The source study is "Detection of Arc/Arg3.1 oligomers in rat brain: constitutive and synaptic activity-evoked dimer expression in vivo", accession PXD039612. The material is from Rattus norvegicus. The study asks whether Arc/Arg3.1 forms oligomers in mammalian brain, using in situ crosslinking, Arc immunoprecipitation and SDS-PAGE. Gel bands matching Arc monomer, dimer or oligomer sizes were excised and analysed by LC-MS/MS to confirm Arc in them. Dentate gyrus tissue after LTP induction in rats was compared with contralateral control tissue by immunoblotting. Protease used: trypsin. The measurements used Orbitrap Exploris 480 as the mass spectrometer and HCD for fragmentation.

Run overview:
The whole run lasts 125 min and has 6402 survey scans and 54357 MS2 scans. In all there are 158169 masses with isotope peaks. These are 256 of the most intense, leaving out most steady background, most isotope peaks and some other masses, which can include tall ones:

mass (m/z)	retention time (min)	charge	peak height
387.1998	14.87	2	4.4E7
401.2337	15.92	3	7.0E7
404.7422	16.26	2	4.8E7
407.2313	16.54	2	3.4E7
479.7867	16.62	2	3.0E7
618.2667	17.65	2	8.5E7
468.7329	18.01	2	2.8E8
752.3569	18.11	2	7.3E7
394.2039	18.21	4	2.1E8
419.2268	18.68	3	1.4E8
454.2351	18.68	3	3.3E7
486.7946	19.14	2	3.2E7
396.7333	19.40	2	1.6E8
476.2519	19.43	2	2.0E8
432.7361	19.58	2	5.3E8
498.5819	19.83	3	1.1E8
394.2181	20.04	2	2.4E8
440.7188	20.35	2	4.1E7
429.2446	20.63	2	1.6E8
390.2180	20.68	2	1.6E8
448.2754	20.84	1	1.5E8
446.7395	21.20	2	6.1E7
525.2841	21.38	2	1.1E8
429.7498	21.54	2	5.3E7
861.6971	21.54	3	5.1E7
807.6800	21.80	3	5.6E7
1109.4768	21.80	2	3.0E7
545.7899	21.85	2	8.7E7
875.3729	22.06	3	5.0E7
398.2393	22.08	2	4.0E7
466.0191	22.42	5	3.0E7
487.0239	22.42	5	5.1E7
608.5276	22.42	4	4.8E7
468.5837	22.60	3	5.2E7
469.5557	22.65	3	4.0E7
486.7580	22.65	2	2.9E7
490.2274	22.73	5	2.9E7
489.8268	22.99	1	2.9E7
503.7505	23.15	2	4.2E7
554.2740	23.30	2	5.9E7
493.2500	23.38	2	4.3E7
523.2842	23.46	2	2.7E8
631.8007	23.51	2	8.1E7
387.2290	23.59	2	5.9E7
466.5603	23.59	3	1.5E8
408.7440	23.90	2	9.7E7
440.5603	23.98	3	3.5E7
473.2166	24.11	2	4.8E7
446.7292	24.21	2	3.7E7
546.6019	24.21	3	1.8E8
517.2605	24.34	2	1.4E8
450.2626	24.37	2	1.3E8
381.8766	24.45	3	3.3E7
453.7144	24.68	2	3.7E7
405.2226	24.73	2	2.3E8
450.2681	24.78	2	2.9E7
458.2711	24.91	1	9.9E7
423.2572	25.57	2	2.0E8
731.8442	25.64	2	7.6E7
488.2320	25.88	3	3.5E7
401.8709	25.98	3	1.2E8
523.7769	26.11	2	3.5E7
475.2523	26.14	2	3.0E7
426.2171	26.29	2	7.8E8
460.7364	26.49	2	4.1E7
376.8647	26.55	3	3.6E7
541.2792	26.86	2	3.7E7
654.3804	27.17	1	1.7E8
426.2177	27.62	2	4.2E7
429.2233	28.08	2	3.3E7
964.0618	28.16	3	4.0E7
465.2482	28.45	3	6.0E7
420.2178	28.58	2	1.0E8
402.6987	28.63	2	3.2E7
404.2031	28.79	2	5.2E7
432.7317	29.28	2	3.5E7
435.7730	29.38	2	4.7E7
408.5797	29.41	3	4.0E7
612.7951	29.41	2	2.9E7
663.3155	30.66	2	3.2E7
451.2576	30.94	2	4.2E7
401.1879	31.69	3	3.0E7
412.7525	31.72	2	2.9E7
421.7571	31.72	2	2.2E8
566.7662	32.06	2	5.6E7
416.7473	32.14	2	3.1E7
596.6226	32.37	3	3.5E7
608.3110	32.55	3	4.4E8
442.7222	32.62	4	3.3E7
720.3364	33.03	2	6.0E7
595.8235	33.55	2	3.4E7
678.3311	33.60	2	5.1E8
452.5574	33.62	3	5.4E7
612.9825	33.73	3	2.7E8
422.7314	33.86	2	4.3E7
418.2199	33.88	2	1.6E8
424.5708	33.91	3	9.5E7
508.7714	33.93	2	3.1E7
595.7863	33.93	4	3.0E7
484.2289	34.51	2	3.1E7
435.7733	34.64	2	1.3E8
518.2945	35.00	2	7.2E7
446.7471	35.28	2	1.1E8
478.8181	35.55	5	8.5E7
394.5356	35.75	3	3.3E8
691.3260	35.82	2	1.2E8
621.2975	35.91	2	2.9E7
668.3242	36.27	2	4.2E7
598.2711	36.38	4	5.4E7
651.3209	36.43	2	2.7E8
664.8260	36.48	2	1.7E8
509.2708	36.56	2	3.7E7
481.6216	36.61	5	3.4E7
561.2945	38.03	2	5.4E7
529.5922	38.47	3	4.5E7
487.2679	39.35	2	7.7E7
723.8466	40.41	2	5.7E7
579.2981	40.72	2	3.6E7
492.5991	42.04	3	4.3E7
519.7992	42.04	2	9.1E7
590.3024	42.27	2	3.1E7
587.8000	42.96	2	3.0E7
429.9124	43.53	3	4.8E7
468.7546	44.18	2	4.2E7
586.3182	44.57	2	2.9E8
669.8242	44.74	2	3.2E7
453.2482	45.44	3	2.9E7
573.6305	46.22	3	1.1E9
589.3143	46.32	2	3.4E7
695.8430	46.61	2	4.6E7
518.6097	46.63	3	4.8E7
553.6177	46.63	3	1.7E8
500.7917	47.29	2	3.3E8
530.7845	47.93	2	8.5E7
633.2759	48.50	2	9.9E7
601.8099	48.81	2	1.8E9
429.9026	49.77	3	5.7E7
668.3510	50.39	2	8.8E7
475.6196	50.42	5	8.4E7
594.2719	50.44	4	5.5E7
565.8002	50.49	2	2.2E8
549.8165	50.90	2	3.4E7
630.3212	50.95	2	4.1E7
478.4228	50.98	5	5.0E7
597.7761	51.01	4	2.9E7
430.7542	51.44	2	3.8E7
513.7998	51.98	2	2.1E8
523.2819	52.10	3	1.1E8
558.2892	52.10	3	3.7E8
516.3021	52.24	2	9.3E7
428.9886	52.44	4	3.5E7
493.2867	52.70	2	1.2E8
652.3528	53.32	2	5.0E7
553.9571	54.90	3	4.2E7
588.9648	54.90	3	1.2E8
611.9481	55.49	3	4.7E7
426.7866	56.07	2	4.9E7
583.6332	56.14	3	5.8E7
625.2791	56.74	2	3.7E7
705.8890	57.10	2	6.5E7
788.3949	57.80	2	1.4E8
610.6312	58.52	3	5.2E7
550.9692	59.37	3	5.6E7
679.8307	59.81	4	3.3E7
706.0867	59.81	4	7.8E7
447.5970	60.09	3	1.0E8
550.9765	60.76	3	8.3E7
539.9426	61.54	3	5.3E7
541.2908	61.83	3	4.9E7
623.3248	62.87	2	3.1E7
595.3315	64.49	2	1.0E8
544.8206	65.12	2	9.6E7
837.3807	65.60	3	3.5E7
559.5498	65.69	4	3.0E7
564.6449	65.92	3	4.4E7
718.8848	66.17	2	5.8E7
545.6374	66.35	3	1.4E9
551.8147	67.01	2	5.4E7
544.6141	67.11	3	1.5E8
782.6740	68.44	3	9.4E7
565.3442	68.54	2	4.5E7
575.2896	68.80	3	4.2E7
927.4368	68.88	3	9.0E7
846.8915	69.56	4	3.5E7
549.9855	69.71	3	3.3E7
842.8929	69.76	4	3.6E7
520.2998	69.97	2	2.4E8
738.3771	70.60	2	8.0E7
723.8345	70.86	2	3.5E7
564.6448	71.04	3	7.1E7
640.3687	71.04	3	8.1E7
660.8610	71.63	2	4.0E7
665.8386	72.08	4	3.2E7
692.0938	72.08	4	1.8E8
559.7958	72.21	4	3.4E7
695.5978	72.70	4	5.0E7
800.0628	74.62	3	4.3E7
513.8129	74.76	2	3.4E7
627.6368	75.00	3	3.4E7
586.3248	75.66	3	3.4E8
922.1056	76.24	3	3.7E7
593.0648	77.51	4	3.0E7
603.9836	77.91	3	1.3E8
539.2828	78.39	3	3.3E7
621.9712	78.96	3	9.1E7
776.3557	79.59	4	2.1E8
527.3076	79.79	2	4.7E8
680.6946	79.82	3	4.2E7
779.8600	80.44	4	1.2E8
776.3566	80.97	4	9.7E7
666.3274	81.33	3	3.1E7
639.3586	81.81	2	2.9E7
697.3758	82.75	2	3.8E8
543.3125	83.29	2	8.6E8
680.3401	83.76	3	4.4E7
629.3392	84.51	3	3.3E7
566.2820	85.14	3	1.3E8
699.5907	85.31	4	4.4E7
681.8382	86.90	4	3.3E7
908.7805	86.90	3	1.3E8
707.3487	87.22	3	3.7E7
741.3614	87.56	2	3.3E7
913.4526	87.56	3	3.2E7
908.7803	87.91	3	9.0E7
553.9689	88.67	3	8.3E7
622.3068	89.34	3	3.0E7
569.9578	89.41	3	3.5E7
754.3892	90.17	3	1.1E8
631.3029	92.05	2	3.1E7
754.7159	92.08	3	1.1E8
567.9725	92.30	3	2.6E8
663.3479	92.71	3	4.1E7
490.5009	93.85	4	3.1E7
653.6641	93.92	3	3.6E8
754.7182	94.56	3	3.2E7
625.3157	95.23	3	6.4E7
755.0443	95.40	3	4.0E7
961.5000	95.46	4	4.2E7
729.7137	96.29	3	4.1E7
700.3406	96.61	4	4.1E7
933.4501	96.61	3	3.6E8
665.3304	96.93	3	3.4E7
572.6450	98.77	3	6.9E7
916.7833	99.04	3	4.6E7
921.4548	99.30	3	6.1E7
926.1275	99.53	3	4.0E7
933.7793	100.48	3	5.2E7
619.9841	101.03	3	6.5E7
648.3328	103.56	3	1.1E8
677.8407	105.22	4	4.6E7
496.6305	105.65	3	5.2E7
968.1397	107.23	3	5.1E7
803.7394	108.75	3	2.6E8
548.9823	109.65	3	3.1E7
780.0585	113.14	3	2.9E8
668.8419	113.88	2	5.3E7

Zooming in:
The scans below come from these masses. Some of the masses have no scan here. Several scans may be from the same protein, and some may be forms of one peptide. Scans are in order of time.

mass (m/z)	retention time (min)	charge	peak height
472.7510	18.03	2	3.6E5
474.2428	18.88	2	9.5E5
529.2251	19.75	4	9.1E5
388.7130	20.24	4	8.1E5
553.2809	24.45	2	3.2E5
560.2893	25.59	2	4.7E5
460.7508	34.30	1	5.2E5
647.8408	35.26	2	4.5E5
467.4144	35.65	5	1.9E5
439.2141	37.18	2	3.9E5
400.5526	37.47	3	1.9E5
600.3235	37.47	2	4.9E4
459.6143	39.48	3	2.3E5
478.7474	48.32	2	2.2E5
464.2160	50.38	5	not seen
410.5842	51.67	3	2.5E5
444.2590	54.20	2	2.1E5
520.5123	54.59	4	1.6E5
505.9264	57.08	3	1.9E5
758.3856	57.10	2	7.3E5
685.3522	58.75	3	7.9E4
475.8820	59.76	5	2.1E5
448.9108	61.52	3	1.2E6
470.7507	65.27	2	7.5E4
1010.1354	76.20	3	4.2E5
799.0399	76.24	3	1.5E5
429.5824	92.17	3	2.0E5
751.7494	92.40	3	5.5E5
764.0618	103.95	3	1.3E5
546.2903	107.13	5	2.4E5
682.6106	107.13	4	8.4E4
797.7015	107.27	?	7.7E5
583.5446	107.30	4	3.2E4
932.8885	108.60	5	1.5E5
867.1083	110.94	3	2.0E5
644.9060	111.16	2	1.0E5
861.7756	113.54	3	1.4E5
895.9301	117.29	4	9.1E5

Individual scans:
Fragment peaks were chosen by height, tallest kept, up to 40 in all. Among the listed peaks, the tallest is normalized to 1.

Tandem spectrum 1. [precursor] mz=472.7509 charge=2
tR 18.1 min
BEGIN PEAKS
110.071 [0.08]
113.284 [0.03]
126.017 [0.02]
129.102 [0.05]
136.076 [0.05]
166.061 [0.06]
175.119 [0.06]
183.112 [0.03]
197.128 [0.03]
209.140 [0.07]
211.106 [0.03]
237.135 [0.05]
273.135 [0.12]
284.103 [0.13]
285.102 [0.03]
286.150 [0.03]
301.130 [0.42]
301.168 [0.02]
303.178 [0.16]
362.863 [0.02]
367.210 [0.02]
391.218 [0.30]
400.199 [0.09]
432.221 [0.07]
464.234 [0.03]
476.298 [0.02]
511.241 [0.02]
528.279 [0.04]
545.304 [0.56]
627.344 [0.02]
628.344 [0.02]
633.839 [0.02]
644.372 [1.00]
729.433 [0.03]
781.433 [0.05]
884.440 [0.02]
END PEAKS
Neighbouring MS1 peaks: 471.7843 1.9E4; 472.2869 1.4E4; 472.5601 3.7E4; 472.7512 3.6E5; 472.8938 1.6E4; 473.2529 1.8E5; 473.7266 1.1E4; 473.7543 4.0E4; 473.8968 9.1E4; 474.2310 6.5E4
Peptide call: YHVLEQR (high, 99%)
Annotated peaks:
- immonium H, 110.071
- immonium Y, 136.076
- y1, 175.119
- internal HV-CO, 209.140
- internal HV, 237.135
- a2, 273.135
- y2-NH3, 286.150
- b2, 301.130
- y2, 303.178
- y6++, 391.218
- b3, 400.199
- y3, 432.221
- p-NH3++, 464.234
- y4-NH3, 528.279
- y4, 545.304
- y5-NH3, 627.344
- y5, 644.372
- y6, 781.433

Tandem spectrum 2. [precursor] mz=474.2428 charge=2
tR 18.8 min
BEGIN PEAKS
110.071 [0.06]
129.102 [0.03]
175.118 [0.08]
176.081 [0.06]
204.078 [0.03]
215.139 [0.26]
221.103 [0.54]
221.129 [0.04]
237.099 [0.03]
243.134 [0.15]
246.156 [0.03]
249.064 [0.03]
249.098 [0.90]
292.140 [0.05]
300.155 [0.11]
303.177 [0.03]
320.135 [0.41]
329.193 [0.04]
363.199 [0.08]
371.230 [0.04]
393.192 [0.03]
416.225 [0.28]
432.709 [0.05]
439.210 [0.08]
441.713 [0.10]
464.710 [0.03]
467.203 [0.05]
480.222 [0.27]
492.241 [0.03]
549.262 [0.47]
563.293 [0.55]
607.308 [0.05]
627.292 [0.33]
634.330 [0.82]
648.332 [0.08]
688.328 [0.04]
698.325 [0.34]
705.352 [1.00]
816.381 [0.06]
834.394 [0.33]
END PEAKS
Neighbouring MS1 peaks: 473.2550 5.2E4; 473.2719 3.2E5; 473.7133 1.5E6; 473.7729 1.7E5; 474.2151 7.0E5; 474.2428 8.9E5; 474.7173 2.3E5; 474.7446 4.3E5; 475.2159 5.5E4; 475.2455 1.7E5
Peptide call: LEGVGESTR (high, 99%)
Annotated peaks:
- y1, 175.118
- a2, 215.139
- b2, 243.134
- b3, 300.155
- y3, 363.199
- y4, 492.241
- y5, 549.262
- y6, 648.332
- y7-NH3, 688.328
- y7, 705.352
- y8-H2O, 816.381
- y8, 834.394

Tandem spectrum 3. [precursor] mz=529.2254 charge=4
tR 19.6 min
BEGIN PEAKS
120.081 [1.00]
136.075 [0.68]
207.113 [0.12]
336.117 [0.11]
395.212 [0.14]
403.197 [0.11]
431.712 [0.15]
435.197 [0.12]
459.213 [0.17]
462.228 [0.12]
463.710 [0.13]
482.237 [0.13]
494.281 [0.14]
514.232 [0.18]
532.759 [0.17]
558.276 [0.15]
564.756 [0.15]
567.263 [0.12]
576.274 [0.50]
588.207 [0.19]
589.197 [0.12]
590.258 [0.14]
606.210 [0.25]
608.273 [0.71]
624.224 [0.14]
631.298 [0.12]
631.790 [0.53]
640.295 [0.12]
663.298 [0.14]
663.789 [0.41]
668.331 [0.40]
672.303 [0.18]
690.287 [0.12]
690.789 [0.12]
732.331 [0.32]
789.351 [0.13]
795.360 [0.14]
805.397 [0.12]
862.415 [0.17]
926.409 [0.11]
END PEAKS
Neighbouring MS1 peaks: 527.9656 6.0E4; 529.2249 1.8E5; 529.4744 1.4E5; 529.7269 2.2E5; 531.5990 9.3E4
Peptide call: YGDGGSSFQSTTGHC(+71.04)VHM(+15.99)R (medium, 75%)
Annotated peaks:
- immonium F, 120.081
- immonium Y, 136.075
- b3, 336.117
- y6-CH4SO++, 403.197
- y7-CH4SO++, 431.712
- y6++, 435.197
- y3, 459.213
- y7++, 463.710
- y8-CH4SO++, 482.237
- y4-CH4SO, 494.281
- y8++, 514.232
- y9-CH4SO++, 532.759
- y9++, 564.756
- y10-CH4SO++, 576.274
- b7-H2O, 606.210
- y10++, 608.273
- b7, 624.224
- y11-H2O++, 663.298
- y11-NH3++, 663.789
- y5-CH4SO, 668.331
- y11++, 672.303
- y5, 732.331
- y13++, 789.351
- y7-CH4SO, 862.415
- y7, 926.409

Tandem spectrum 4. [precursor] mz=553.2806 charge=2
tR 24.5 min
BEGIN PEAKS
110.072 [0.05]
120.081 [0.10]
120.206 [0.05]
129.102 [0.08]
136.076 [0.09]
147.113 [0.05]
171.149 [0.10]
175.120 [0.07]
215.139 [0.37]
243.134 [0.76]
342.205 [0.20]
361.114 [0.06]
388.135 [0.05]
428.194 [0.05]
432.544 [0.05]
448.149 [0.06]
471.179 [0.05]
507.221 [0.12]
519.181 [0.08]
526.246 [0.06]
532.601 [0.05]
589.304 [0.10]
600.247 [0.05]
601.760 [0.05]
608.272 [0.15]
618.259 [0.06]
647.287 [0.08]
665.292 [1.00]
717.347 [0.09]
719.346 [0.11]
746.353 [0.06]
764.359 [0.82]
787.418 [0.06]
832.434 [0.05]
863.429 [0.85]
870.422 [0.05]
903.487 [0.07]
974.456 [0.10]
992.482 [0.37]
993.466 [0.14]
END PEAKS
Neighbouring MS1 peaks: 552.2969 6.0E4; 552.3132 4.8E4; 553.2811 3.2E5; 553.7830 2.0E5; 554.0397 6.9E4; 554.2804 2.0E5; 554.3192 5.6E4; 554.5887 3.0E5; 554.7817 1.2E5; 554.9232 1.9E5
Peptide call: IEVVGTC(+57.02)EAK (high, 99%)
Annotated peaks:
- y1-H2O, 129.102
- y1, 147.113
- a2, 215.139
- b2, 243.134
- b3, 342.205
- internal GTC(+57.02)E, 448.149
- y4, 507.221
- y5, 608.272
- y6-H2O, 647.287
- y6, 665.292
- y7-H2O, 746.353
- y7, 764.359
- y8, 863.429
- y9-H2O, 974.456
- y9, 992.482

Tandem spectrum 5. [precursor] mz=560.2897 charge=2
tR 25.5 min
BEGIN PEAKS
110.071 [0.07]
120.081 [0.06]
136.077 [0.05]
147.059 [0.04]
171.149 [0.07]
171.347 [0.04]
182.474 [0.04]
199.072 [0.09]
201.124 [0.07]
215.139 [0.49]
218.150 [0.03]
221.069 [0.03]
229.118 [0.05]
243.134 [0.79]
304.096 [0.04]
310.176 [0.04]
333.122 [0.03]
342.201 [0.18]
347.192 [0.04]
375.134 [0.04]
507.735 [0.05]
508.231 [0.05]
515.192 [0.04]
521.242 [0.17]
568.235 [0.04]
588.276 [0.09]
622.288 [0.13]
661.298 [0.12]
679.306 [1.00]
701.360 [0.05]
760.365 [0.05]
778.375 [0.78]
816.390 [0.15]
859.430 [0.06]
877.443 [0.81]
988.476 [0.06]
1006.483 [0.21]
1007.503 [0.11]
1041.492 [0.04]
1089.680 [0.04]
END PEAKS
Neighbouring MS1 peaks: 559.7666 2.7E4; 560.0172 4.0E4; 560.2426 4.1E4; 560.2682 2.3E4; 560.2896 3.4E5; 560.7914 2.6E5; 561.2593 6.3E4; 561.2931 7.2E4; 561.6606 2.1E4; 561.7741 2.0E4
Compared with scan 4, this peptide measures about 14.02 Da heavier. Recurring here: scan 4's b2 and b3. Moved by the same mass: that scan's y4 to 521.242, y5 to 622.288, y6 to 679.306, y7 to 778.375, y8 to 877.443.
Peptide call: IEVVGTC(+71.04)EAK (fairly high, 90%)
Annotated peaks:
- y2-NH3, 201.124
- a2, 215.139
- y2, 218.150
- internal EV, 229.118
- b2, 243.134
- internal C(+71.04)E, 304.096
- internal GTC(+71.04), 333.122
- b3, 342.201
- y3, 347.192
- internal C(+71.04)EA, 375.134
- y4, 521.242
- y5, 622.288
- y6-H2O, 661.298
- y6, 679.306
- y7-H2O, 760.365
- y7, 778.375
- y8-H2O, 859.430
- y8, 877.443
- y9-H2O, 988.476
- y9, 1006.483

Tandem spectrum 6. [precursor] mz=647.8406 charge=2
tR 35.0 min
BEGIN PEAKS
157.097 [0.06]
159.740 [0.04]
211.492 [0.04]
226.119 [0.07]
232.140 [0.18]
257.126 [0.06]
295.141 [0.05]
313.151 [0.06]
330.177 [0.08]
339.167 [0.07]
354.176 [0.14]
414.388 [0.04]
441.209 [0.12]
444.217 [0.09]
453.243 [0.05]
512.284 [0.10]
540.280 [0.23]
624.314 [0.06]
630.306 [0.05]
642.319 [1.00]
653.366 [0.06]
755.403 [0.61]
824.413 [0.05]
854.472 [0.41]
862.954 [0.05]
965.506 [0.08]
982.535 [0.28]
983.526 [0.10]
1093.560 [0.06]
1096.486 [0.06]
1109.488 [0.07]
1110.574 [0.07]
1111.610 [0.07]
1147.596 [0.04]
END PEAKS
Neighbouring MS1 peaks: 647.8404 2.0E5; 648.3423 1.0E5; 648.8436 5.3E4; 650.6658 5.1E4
Peptide call: SPQQVLPTPDGR (high, 99%)
Annotated peaks:
- a2, 157.097
- internal PQ, 226.119
- y2, 232.140
- internal QQ, 257.126
- b3-H2O, 295.141
- b3, 313.151
- internal PQQ, 354.176
- b4, 441.209
- y4, 444.217
- internal PQQV, 453.243
- a5, 512.284
- b5, 540.280
- y6-H2O, 624.314
- y6, 642.319
- b6, 653.366
- y7, 755.403
- y8, 854.472
- y9-NH3, 965.506
- y9, 982.535
- y10-NH3, 1093.560
- y10, 1110.574

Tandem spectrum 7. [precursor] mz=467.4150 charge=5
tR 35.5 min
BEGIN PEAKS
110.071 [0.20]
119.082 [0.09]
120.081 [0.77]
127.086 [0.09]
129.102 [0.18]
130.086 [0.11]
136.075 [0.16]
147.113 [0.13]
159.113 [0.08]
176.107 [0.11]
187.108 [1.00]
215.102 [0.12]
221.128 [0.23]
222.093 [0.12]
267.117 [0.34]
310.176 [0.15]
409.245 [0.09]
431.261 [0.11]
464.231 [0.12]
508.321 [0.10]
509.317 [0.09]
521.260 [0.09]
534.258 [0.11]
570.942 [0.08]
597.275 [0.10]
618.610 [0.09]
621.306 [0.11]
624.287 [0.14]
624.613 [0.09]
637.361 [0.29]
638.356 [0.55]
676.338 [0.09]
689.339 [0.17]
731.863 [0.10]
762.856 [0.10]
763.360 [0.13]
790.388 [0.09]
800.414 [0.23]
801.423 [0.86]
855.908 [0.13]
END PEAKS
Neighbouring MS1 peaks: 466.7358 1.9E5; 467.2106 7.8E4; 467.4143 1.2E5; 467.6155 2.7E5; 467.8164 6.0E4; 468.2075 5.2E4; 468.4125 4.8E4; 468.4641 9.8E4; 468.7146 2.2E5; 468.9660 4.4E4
Peptide call: DVFTC(+57.02)SVM(+15.99)HEALHNHYTQK (high, 99%)
Annotated peaks:
- immonium H, 110.071
- immonium F, 120.081
- y1-H2O, 129.102
- y1-NH3, 130.086
- immonium Y, 136.075
- y1, 147.113
- a2, 187.108
- b2, 215.102
- y7++, 464.231
- y14+++, 570.942
- y15+++, 624.287
- y5, 676.338
- y11++, 689.339
- y12++, 762.856
- y12++ M+1, 763.360
- y6, 790.388
- y14++, 855.908

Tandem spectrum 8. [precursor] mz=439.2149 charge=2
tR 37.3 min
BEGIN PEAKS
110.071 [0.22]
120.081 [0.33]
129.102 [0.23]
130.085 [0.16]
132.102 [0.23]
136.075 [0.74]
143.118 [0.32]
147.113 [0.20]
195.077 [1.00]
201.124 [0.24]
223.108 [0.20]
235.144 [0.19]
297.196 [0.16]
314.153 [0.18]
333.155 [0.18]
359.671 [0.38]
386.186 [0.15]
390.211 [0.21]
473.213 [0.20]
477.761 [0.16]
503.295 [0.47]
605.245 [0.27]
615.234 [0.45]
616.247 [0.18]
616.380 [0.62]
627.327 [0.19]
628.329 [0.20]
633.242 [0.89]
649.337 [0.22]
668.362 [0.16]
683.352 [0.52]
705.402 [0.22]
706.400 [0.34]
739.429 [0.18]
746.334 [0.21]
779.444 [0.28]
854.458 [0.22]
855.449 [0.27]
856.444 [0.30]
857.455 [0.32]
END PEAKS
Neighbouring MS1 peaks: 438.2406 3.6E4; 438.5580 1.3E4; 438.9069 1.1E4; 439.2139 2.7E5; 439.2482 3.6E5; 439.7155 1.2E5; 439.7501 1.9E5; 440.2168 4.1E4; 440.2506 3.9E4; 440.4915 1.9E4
Peptide call: FTHSC(+57.02)LL (fairly high, 90%)
Annotated peaks:
- immonium H, 110.071
- immonium F, 120.081
- y1, 132.102
- b3, 386.186
- b4, 473.213
- a5, 605.245
- b5-H2O, 615.234
- b5, 633.242
- b6, 746.334

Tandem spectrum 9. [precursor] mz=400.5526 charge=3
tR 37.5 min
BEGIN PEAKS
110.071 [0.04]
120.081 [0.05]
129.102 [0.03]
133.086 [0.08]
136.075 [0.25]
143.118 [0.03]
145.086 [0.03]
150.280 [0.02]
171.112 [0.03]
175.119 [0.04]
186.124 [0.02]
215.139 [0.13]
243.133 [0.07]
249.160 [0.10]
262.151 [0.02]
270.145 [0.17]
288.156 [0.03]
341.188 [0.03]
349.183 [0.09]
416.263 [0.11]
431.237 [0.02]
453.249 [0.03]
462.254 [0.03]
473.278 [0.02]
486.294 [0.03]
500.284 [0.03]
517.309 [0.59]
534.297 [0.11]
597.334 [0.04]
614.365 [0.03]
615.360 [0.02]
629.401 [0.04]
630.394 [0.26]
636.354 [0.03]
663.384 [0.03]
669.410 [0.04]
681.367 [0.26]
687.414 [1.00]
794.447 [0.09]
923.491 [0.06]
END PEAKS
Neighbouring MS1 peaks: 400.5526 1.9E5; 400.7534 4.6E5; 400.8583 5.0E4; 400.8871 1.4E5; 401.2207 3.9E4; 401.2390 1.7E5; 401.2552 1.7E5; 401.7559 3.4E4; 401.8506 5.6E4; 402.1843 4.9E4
Peptide call: YIEIFK(+57.02)SSR (fairly high, 90%)
Annotated peaks:
- immonium F, 120.081
- immonium Y, 136.075
- y1, 175.119
- a2, 249.160
- y2, 262.151
- y5++, 341.188
- y3, 349.183
- y7-H2O++, 453.249
- y7++, 462.254
- y4, 534.297
- y5, 681.367
- y6, 794.447
- y7, 923.491

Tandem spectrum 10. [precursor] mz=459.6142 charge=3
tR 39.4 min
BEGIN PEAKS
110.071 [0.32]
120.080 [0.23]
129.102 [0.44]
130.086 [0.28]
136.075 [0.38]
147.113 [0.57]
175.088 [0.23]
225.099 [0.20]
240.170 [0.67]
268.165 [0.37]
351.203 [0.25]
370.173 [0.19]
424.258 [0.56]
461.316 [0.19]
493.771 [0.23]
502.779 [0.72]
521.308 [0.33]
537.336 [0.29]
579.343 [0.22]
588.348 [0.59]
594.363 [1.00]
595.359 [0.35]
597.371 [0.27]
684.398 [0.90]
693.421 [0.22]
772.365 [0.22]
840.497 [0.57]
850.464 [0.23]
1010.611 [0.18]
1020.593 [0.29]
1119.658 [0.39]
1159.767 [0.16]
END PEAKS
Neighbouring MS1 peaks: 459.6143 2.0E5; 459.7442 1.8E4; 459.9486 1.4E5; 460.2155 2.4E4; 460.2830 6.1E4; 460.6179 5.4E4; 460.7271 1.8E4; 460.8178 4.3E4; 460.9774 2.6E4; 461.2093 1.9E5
Peptide call: no confident match

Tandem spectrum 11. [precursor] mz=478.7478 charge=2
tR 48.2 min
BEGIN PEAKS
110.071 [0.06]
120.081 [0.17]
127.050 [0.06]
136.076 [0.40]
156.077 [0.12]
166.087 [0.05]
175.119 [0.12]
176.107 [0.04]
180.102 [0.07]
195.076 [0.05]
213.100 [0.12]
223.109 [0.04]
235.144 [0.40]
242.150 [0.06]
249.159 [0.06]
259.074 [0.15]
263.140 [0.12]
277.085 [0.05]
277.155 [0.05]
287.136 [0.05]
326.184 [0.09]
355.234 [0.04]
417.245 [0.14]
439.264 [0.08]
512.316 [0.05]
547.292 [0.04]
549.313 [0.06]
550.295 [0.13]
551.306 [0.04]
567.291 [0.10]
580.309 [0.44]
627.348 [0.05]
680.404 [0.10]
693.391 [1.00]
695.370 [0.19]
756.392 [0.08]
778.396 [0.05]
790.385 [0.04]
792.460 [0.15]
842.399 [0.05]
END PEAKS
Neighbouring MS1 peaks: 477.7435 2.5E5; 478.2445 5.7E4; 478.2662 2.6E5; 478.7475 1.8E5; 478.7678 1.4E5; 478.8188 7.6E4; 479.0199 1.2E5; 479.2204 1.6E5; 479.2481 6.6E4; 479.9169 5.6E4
Peptide call: EM(+15.99)LQLLGH (high, 99%)
Annotated peaks:
- immonium H, 110.071
- y1, 156.077
- y2, 213.100
- b2-H2O, 259.074
- b2, 277.085
- y3, 326.184
- y4, 439.264
- y5-NH3, 550.295
- y6, 680.404

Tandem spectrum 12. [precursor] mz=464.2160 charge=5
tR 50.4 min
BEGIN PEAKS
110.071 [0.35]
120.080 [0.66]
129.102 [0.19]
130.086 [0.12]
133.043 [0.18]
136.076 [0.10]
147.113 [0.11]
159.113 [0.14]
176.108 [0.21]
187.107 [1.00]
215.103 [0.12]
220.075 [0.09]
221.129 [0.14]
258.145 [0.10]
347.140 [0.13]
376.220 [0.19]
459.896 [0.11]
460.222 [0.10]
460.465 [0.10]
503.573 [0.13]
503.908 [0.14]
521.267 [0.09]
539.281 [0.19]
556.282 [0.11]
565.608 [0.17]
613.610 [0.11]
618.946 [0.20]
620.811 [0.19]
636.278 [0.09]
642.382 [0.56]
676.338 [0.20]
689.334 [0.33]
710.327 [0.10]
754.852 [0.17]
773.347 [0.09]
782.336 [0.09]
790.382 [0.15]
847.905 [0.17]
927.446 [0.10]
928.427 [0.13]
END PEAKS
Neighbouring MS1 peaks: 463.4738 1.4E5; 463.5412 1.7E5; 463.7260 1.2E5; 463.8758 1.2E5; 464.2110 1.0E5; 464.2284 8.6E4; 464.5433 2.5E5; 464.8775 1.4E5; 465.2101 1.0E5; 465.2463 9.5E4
Compared with scan 7, this peptide measures about 15.99 Da lighter. Recurring here: that scan's b2, y1, y5, y6 and y11++. Moved by the same mass, divided by the ion's charge: scan 7's y12++ to 754.852, y14++ to 847.905, y14+++ to 565.608, y15+++ to 618.946.
Peptide call: DVFTC(+57.02)SVMHEALHNHYTQK (high, 99%)
Annotated peaks:
- immonium H, 110.071
- immonium F, 120.080
- y1-H2O, 129.102
- y1-NH3, 130.086
- immonium C(cam), 133.043
- immonium Y, 136.076
- y1, 147.113
- a2, 187.107
- b2, 215.103
- y2-NH3, 258.145
- internal C(+57.02)SV, 347.140
- y3, 376.220
- y11+++, 459.896
- y12+++, 503.573
- y12+++ M+1, 503.908
- y4-H2O, 521.267
- y4, 539.281
- y9++, 556.282
- y14+++, 565.608
- y15+++, 618.946
- y10++, 620.811
- y5, 676.338
- y11++, 689.334
- y12++, 754.852
- y6-NH3, 773.347
- y6, 790.382
- y14++, 847.905
- y7, 927.446

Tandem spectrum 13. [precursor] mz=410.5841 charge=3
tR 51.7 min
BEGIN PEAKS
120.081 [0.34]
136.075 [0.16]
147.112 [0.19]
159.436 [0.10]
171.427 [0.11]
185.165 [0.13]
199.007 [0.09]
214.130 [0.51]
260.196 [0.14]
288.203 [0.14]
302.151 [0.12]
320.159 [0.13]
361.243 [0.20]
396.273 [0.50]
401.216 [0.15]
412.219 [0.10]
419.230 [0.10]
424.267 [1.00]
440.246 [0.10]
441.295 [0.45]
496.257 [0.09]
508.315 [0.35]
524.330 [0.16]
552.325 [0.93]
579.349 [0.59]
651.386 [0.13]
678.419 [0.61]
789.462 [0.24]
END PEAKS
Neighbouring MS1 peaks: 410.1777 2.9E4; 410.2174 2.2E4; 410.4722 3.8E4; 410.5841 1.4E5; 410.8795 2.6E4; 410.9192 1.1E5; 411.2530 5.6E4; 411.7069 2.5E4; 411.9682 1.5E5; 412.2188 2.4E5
Peptide call: RGPLQVAFTIK (high, 99%)
Annotated peaks:
- immonium F, 120.081
- y1, 147.112
- b2, 214.130
- y2, 260.196
- internal AFT-H2O, 302.151
- internal AFT, 320.159
- y3, 361.243
- a4, 396.273
- internal VAFT, 419.230
- b4, 424.267
- y4, 508.315
- a5, 524.330
- b5, 552.325
- y5, 579.349
- b6, 651.386
- y6, 678.419

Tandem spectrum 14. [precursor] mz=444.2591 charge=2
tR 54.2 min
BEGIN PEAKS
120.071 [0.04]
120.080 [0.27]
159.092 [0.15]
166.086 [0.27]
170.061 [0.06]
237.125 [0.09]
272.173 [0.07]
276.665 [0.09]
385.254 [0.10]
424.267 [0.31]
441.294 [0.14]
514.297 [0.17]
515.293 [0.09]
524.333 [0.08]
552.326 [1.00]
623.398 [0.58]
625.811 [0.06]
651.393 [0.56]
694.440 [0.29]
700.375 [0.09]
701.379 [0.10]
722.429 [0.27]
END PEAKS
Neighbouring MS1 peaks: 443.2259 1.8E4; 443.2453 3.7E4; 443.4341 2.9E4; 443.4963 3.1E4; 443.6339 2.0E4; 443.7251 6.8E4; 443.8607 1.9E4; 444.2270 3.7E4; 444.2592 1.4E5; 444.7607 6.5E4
Against scan 13, this peptide measures about 342.23 Da lighter. The peaks in common include scan 13's b4, b5 and b6. Shifted by that mass: scan 13's y4 to 166.086 (y1 here), y5 to 237.125 (y2 here).
Peptide call: RGPLQVAF (high, 98%)
Annotated peaks:
- immonium F, 120.080
- y1, 166.086
- y2, 237.125
- b5++, 276.665
- b4, 424.267
- a5, 524.333
- b5, 552.326
- a6, 623.398
- b6, 651.393
- a7, 694.440
- b7, 722.429

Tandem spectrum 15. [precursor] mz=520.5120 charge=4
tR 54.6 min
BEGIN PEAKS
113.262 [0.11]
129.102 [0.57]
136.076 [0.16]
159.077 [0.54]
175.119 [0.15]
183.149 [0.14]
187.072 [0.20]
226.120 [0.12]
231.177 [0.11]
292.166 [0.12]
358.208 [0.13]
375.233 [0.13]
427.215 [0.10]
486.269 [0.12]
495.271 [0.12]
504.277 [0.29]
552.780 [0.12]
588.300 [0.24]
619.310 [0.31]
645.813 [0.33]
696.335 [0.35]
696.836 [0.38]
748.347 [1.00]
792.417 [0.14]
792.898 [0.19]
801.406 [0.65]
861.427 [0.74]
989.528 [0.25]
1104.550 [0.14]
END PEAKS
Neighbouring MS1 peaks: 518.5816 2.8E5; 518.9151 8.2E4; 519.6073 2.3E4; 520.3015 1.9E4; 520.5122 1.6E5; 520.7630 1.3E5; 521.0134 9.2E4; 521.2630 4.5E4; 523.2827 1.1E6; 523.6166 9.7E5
Peptide call: DAYKPITDADKIEDEVTR (high, 99%)
Annotated peaks:
- immonium Y, 136.076
- a2, 159.077
- y1, 175.119
- b2, 187.072
- internal YK, 292.166
- y3-NH3, 358.208
- y3, 375.233
- y4-H2O, 486.269
- y8++, 495.271
- y4, 504.277
- y9++, 552.780
- y10++, 588.300
- y5, 619.310
- y11++, 645.813
- y12++, 696.335
- y12++ M+1, 696.836
- y6, 748.347
- y14-NH3++, 792.898
- y14++, 801.406
- y7, 861.427
- y8, 989.528
- y9, 1104.550

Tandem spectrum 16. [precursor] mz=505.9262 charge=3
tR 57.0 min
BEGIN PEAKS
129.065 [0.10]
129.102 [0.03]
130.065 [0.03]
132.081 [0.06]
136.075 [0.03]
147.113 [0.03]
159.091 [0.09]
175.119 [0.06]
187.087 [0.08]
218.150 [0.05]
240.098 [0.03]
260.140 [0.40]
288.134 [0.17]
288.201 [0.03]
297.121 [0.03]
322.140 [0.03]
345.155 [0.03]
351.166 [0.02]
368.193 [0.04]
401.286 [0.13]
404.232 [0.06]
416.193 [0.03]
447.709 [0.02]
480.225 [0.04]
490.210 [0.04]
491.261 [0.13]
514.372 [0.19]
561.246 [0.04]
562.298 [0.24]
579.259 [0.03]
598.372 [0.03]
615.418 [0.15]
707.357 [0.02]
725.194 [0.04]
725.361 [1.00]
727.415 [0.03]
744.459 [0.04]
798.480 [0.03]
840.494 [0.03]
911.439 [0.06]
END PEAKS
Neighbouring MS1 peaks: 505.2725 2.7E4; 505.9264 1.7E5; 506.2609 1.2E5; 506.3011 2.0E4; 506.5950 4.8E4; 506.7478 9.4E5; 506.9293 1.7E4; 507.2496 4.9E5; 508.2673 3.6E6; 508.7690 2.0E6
Peptide call: EQGVDENETLLLR (high, 99%)
Annotated peaks:
- y1, 175.119
- b2-H2O, 240.098
- y2, 288.201
- b3-H2O, 297.121
- y3, 401.286
- y4, 514.372
- y5, 615.418
- y6, 744.459
- y7-H2O, 840.494

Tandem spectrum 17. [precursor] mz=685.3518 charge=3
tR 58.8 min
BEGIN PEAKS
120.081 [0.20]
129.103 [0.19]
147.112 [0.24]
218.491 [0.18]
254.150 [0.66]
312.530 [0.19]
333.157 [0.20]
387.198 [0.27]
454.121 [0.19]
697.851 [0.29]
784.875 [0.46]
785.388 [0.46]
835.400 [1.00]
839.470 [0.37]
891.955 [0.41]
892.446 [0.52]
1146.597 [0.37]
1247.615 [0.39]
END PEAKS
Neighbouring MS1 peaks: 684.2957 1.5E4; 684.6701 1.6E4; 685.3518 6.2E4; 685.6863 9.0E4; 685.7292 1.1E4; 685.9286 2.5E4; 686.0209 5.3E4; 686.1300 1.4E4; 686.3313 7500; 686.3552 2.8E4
Peptide call: ASILTSSFTAEDDRGGSVIK (fairly high, 90%)
Annotated peaks:
- immonium F, 120.081
- y1-H2O, 129.103
- y1, 147.112
- b3-H2O, 254.150
- y13++, 697.851
- y15++, 784.875
- y16++, 835.400
- y17++, 891.955
- y11, 1146.597
- y12, 1247.615

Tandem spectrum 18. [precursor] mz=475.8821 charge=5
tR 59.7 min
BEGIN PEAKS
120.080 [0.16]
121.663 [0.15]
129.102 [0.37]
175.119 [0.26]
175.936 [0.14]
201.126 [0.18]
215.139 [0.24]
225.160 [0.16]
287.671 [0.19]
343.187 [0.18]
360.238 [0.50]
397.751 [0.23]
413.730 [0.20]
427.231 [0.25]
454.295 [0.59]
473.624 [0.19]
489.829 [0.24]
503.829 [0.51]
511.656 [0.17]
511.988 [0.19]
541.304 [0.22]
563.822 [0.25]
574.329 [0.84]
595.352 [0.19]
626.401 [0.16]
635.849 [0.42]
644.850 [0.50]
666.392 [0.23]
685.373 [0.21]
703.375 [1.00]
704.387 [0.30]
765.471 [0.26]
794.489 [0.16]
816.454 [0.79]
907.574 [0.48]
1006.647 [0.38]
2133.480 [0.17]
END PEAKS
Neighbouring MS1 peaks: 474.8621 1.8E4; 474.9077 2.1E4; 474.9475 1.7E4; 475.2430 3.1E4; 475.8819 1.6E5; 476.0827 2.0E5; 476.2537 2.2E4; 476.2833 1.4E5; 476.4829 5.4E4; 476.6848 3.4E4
Peptide call: no peptide assigned

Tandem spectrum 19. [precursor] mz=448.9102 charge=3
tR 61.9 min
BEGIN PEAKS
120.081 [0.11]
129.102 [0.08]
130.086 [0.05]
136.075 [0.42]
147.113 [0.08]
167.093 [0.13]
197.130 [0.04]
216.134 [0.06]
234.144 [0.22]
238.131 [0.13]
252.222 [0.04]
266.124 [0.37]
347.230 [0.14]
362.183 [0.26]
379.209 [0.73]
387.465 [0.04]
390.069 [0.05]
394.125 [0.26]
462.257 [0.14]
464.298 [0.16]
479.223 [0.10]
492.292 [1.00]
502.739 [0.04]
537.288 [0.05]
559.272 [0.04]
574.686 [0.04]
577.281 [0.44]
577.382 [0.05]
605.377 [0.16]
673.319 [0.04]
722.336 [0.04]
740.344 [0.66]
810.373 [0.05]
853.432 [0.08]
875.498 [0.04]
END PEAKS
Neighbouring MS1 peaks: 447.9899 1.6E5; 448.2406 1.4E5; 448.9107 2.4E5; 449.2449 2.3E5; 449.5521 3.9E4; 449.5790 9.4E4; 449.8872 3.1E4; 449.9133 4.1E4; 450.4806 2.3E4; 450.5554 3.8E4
Peptide call: not identified

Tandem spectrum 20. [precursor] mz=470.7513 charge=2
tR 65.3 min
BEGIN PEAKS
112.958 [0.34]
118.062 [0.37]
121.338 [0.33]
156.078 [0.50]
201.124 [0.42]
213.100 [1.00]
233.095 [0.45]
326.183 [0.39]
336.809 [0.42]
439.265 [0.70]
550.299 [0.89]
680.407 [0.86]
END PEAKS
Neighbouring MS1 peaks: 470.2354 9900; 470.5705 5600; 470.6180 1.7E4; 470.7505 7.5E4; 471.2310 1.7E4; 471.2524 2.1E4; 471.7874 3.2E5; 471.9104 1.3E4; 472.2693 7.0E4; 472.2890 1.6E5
Compared with scan 11, this peptide measures about 15.99 Da lighter. Shared peaks include that scan's y1, y2, y3, y4 and y6.
Peptide call: EMLQLLGH (high, 99%)
Annotated peaks:
- y1, 156.078
- y2, 213.100
- a2, 233.095
- y3, 326.183
- y4, 439.265
- y5-NH3, 550.299
- y6, 680.407

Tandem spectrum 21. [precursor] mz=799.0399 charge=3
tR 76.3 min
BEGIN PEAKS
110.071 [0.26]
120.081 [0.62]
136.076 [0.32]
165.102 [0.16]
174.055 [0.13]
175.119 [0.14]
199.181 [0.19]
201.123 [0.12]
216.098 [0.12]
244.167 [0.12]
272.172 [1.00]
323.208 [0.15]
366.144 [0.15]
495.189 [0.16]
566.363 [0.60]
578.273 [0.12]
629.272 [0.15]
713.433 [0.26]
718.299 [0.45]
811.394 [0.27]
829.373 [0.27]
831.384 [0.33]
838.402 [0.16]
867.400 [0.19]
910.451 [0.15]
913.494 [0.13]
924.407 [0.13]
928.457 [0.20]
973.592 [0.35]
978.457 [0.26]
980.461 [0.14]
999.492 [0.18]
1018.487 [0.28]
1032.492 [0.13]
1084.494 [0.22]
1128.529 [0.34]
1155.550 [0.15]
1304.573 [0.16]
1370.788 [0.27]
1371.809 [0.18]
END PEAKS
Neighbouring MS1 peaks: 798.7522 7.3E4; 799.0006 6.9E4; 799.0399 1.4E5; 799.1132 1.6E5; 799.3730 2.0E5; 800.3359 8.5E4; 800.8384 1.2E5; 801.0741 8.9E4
Peptide call: VPEAQTGQASDYGLFLSDEDPR (fairly high, 90%)
Annotated peaks:
- immonium F, 120.081
- immonium Y, 136.076
- y1, 175.119
- y2, 272.172
- y6, 718.299
- b8, 811.394
- y7, 831.384
- y8, 978.457
- b11, 1084.494
- b13, 1304.573

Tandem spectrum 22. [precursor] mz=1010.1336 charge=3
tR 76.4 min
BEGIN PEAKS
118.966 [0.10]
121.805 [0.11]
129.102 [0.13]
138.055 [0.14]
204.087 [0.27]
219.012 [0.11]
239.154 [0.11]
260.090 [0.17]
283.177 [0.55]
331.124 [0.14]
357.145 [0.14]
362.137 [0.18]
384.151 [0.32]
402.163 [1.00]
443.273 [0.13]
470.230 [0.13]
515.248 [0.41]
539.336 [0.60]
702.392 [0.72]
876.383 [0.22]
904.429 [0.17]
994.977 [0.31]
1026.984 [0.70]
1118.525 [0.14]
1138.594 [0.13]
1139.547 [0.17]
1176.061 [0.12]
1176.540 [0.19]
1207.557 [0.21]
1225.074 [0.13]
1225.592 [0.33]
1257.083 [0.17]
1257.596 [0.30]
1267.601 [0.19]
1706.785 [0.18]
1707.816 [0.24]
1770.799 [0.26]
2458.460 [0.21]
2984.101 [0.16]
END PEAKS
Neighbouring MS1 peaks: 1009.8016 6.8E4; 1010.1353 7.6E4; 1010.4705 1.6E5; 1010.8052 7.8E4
Peptide call: unknown
Several fragments fit a peptide of similar m/z: SGDAAIVDM(+15.99)VPGKPM(+15.99)C(+57.02)VESFSDYPPLGR, charge 3, m/z 1009.80; its peaks: b3 260.090, b4 331.124, b5 402.163, b6 515.248, y6 702.392, y11 1267.601

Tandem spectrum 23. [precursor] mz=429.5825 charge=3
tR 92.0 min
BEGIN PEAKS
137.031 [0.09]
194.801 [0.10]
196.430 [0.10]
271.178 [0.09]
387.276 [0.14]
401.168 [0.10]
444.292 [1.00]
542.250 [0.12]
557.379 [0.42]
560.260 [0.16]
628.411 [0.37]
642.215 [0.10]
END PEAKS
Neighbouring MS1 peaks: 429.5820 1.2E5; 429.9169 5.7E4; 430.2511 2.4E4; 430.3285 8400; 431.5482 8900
Peptide call: TDITEVALGVLR (fairly high, 90%)
Annotated peaks:
- y2-NH3, 271.178
- y3, 387.276
- y4, 444.292
- b5-H2O, 542.250
- y5, 557.379
- b5, 560.260
- y6, 628.411

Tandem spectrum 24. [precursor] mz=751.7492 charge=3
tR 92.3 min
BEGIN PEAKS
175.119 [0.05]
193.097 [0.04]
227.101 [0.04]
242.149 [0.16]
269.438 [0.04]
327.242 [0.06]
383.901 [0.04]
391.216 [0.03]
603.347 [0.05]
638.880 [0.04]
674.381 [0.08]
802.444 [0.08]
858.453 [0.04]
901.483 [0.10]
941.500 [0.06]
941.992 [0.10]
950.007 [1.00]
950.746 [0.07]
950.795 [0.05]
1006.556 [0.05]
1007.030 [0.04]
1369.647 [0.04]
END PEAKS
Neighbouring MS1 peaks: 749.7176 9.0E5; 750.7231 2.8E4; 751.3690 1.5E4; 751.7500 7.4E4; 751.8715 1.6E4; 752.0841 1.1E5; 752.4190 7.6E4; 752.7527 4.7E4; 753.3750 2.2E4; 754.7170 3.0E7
Peptide call: AGLLPSGPRPGYTAIQALLSDR (fairly high, 90%)
Annotated peaks:
- y1, 175.119
- b3, 242.149
- y5, 603.347
- y6, 674.381
- y7, 802.444
- y17++, 901.483
- y18-NH3++, 941.500
- y18++, 950.007
- y19++, 1006.556

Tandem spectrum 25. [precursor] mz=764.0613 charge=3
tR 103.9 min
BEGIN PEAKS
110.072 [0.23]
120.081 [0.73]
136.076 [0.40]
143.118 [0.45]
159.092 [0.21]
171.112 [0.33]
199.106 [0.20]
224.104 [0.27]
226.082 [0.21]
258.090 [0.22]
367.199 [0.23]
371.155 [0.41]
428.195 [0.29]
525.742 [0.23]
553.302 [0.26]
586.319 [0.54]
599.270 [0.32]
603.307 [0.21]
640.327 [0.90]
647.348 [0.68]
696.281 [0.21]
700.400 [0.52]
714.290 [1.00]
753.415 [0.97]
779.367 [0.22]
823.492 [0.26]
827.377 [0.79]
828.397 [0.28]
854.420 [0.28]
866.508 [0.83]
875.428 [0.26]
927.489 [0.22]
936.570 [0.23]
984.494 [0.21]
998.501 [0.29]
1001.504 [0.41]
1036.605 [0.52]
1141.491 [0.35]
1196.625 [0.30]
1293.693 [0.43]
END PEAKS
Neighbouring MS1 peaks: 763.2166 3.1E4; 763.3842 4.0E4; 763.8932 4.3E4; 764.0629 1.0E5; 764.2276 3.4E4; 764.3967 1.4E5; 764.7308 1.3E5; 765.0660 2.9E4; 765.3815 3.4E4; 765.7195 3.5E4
Peptide call: AVPTGDVEDLPC(+57.02)GLLLSSVGYK (fairly high, 90%)
Annotated peaks:
- immonium Y, 136.076
- a2, 143.118
- b2, 171.112
- y3, 367.199
- internal PTGD, 371.155
- internal LPC(+57.02)G, 428.195
- y5, 553.302
- internal PTGDVE, 599.270
- b7, 640.327
- y12++, 647.348
- y7, 753.415
- y8, 866.508
- y10, 1036.605
- y11, 1196.625
- y12, 1293.693

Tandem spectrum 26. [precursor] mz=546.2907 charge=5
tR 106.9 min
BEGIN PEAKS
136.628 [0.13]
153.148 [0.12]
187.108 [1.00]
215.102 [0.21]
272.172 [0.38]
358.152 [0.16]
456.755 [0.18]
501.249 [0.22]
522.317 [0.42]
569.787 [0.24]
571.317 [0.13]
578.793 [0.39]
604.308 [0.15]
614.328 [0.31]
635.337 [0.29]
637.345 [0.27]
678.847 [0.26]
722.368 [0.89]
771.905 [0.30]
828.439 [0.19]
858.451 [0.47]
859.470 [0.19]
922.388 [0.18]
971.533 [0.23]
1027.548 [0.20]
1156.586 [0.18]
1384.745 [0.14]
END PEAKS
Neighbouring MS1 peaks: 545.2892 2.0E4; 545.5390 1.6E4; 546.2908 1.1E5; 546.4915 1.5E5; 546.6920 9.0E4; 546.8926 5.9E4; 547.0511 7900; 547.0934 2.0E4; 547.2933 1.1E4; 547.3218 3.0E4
Peptide call: DVLSYHIPFLVSSIEDFKDHIPR (high, 99%)
Annotated peaks:
- a2, 187.108
- b2, 215.102
- y2, 272.172
- y7++, 456.755
- internal LSYH, 501.249
- y4, 522.317
- y9-H2O++, 569.787
- y9++, 578.793
- y10++, 635.337
- y5, 637.345
- y11++, 678.847
- y12++, 722.368
- y13++, 771.905
- b7, 828.439
- y8, 1027.548
- y9, 1156.586

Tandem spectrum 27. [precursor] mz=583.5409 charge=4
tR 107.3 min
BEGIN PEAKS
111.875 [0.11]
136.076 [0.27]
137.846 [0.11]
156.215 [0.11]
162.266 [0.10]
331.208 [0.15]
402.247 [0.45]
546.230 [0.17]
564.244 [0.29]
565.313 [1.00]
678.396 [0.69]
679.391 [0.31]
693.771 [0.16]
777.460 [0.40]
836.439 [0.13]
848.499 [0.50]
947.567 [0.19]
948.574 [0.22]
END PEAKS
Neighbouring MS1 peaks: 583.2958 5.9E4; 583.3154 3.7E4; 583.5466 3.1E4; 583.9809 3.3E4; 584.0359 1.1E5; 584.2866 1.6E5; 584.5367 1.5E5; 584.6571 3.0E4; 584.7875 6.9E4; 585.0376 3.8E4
Peptide call: unknown

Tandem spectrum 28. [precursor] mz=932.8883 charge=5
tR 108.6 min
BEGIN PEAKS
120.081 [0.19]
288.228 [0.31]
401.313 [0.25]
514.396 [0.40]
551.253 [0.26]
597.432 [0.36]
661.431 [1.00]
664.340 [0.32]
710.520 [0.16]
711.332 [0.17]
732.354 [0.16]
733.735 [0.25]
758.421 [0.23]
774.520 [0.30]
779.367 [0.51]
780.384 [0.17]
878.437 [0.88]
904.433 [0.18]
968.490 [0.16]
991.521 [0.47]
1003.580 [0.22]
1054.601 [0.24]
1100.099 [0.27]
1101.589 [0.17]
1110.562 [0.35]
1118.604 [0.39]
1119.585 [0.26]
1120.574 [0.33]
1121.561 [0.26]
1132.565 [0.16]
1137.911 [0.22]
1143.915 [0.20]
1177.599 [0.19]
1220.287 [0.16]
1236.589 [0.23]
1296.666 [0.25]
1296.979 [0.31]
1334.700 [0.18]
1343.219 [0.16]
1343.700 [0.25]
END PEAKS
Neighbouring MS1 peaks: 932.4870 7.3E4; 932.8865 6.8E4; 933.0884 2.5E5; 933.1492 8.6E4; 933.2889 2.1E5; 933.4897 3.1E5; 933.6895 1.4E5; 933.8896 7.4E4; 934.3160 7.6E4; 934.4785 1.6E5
Peptide call: none found

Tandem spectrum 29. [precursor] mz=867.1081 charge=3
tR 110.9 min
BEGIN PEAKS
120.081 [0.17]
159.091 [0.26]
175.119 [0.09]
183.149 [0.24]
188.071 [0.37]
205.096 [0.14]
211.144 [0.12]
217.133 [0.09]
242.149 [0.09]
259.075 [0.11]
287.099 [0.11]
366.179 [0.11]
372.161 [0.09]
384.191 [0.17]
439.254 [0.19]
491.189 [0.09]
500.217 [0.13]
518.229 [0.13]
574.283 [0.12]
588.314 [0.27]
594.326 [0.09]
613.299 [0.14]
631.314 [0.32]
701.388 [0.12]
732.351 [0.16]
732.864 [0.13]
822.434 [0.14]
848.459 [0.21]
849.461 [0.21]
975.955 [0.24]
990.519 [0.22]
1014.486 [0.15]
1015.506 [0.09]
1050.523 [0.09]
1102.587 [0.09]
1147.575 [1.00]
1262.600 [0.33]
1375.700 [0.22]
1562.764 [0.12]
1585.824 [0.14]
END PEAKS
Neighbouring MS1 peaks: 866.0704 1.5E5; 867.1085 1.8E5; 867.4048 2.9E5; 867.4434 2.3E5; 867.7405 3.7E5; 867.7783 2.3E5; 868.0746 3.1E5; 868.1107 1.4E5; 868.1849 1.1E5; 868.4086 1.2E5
Peptide call: EM(+15.99)IQLPGTQPILDPSDFLGLQDR (high, 99%)
Annotated peaks:
- immonium F, 120.081
- y1, 175.119
- internal LP-CO, 183.149
- internal LP, 211.144
- internal IQ, 242.149
- b2-H2O, 259.075
- b3-H2O, 372.161
- internal PILD, 439.254
- b4-H2O, 500.217
- b4, 518.229
- y10++, 574.283
- y5, 588.314
- internal PGTQPI, 594.326
- b5-H2O, 613.299
- b5, 631.314
- y6, 701.388
- b8-CH4SO, 822.434
- y7, 848.459
- y7 M+1, 849.461
- b9, 1014.486
- y9, 1050.523
- y10, 1147.575
- y11, 1262.600
- y12, 1375.700
- y14, 1585.824

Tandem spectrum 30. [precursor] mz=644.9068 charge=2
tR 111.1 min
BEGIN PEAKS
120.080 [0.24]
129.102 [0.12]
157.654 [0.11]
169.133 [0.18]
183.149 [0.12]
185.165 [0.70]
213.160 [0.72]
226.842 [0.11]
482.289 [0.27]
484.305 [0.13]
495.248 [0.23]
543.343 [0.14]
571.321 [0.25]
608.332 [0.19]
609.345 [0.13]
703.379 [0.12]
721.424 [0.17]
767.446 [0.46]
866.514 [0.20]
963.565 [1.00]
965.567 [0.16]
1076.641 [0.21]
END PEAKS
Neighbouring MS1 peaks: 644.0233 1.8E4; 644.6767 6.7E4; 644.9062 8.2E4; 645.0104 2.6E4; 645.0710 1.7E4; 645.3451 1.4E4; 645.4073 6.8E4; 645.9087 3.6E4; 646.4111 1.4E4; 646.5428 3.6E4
Peptide call: IVIPVFNLFVK (fairly high, 90%)
Annotated peaks:
- immonium F, 120.080
- y1-H2O, 129.102
- a2, 185.165
- b2, 213.160
- y8++, 482.289
- internal PVFNL, 571.321
- y6, 767.446
- y7, 866.514
- y8, 963.565

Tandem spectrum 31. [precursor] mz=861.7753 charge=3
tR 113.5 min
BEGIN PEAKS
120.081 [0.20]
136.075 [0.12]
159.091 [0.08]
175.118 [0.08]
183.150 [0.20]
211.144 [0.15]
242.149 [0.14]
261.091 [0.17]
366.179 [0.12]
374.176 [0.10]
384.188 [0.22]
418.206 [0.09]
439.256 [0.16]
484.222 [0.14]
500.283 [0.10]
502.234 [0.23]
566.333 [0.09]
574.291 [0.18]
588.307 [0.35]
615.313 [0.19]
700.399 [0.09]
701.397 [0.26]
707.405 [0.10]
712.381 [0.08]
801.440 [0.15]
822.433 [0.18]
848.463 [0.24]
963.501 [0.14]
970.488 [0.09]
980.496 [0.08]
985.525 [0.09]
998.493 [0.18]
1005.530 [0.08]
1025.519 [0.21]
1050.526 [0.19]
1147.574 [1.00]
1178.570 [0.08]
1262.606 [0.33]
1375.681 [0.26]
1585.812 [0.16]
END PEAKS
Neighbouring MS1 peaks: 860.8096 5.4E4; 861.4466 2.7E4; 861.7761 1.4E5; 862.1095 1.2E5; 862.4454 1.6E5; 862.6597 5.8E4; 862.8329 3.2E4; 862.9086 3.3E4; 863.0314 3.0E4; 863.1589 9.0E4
Against scan 29, the neutral mass is about 16.00 Da lighter. Recurring here: that scan's y6, y7, y9, y10, y10++, y11, y12 and y14. Shifted by that mass: that scan's b4 to 502.234, b5 to 615.313, b9 to 998.493.
Peptide call: EMIQLPGTQPILDPSDFLGLQDR (high, 99%)
Annotated peaks:
- immonium F, 120.081
- y1, 175.118
- internal LP-CO, 183.150
- internal LP, 211.144
- internal IQ, 242.149
- b2, 261.091
- b3, 374.176
- internal PGTQ, 384.188
- y3, 418.206
- internal PILD, 439.256
- b4-H2O, 484.222
- b4, 502.234
- y10++, 574.291
- y5, 588.307
- b5, 615.313
- y6, 701.397
- b6, 712.381
- y7, 848.463
- y8, 963.501
- b9-H2O, 980.496
- b9, 998.493
- y9, 1050.526
- y10, 1147.574
- y11, 1262.606
- y12, 1375.681
- y14, 1585.812

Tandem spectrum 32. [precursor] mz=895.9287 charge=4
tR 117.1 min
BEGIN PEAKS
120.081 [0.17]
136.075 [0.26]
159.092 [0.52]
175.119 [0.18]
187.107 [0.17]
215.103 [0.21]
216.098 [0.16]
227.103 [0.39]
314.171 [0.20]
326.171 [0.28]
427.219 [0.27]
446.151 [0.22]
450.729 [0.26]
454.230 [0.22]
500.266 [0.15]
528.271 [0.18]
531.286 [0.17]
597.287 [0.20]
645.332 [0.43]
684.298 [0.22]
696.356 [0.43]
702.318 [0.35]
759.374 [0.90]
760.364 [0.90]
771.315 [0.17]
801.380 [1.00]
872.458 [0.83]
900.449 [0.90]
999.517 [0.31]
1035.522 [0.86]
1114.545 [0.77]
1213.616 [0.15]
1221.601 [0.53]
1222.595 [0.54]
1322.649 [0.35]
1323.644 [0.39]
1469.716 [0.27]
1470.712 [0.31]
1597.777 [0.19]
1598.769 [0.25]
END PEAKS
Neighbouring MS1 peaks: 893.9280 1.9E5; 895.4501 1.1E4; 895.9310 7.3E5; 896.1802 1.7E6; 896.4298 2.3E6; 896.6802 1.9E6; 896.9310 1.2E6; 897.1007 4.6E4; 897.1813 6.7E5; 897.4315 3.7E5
Peptide call: TPEVTC(+71.04)VVVDVSQDDPEVQFTWYINNEQVR (fairly high, 90%)
Annotated peaks:
- immonium F, 120.081
- immonium Y, 136.075
- immonium W, 159.092
- y1, 175.119
- internal VS, 187.107
- internal VD, 215.103
- internal SQ, 216.098
- internal PE, 227.103
- internal VVD, 314.171
- internal PEV, 326.171
- b4, 427.219
- internal SQDD, 446.151
- internal PEVQ, 454.230
- b5, 528.271
- y4, 531.286
- y5, 645.332
- b6-H2O, 684.298
- b6, 702.318
- y6, 759.374
- b7, 801.380
- y7, 872.458
- b8, 900.449
- b9, 999.517
- y8, 1035.522
- b10, 1114.545
- b11, 1213.616
- y9, 1221.601
- y9 M+1, 1222.595
- y10, 1322.649
- y10 M+1, 1323.644
- y11, 1469.716
- y11 M+1, 1470.712
- y12, 1597.777
- y12 M+1, 1598.769

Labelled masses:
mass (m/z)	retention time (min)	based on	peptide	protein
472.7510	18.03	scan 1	YHVLEQR	Nars2
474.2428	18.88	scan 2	LEGVGESTR	Fdxr
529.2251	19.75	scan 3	YGDGGSSFQSTTGHC(+71.04)VHM(+15.99)R (uncertain)	Hnrnph2, if the peptide is right
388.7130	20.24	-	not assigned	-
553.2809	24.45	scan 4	IEVVGTC(+57.02)EAK	Nars2
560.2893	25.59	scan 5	IEVVGTC(+71.04)EAK	Nars2
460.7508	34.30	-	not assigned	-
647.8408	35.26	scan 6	SPQQVLPTPDGR	Fdxr
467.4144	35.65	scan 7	DVFTC(+57.02)SVM(+15.99)HEALHNHYTQK	-
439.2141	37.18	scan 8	FTHSC(+57.02)LL	Nars2
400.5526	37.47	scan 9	YIEIFK(+57.02)SSR	Hnrnph2 (or a close relative)
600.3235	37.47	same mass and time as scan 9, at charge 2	YIEIFK(+57.02)SSR	Hnrnph2 (or a close relative)
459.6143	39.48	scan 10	not assigned	-
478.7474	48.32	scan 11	EM(+15.99)LQLLGH	Fdxr
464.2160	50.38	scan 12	DVFTC(+57.02)SVMHEALHNHYTQK	-
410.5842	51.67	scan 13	RGPLQVAFTIK	Fdxr
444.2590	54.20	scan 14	RGPLQVAF	Fdxr
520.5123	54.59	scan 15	DAYKPITDADKIEDEVTR	Dst
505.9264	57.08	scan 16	EQGVDENETLLLR	Tln2
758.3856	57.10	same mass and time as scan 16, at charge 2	EQGVDENETLLLR	Tln2
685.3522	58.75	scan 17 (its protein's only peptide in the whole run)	ASILTSSFTAEDDRGGSVIK	Nek3 (rests on one peptide)
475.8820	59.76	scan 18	not assigned	-
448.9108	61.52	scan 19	not assigned	-
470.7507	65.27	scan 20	EMLQLLGH	Fdxr
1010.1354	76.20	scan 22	not assigned	-
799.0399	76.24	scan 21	VPEAQTGQASDYGLFLSDEDPR	Tln2
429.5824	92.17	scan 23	TDITEVALGVLR	Fdxr
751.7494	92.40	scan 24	AGLLPSGPRPGYTAIQALLSDR	Fdxr
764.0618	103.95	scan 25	AVPTGDVEDLPC(+57.02)GLLLSSVGYK	Fdxr
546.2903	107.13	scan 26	DVLSYHIPFLVSSIEDFKDHIPR	Nckap1
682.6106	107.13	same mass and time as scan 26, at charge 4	DVLSYHIPFLVSSIEDFKDHIPR	Nckap1
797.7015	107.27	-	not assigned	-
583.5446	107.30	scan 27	not assigned	-
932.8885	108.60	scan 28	not assigned	-
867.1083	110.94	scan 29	EM(+15.99)IQLPGTQPILDPSDFLGLQDR	Fdxr
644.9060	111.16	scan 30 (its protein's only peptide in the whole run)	IVIPVFNLFVK	Rasgef1a (rests on one peptide)
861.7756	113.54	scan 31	EMIQLPGTQPILDPSDFLGLQDR	Fdxr
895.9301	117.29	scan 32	TPEVTC(+71.04)VVVDVSQDDPEVQFTWYINNEQVR	-

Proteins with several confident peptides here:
- Scans 1, 4, 5 and 8: 3 peptides of Asparaginyl-tRNA synthetase (Nars2, A0A8I6A5J1). These scans cover residues 115-124, 412-418 and 471-477 of its 477 residues.
- Scans 2, 6, 11, 13, 14, 20, 23, 24, 25, 29 and 31: 9 peptides of NADPH:adrenodoxin oxidoreductase, mitochondrial (Fdxr, P56522). These scans cover residues 208-219, 232-242, 246-268, 313-324, 336-366, 430-451 and 487-494 of its 494 residues.
- Scans 16 and 21: 2 peptides of Talin 2 (Tln2, D3ZA84). These scans cover residues 40-61 and 186-198 of its 2559 residues.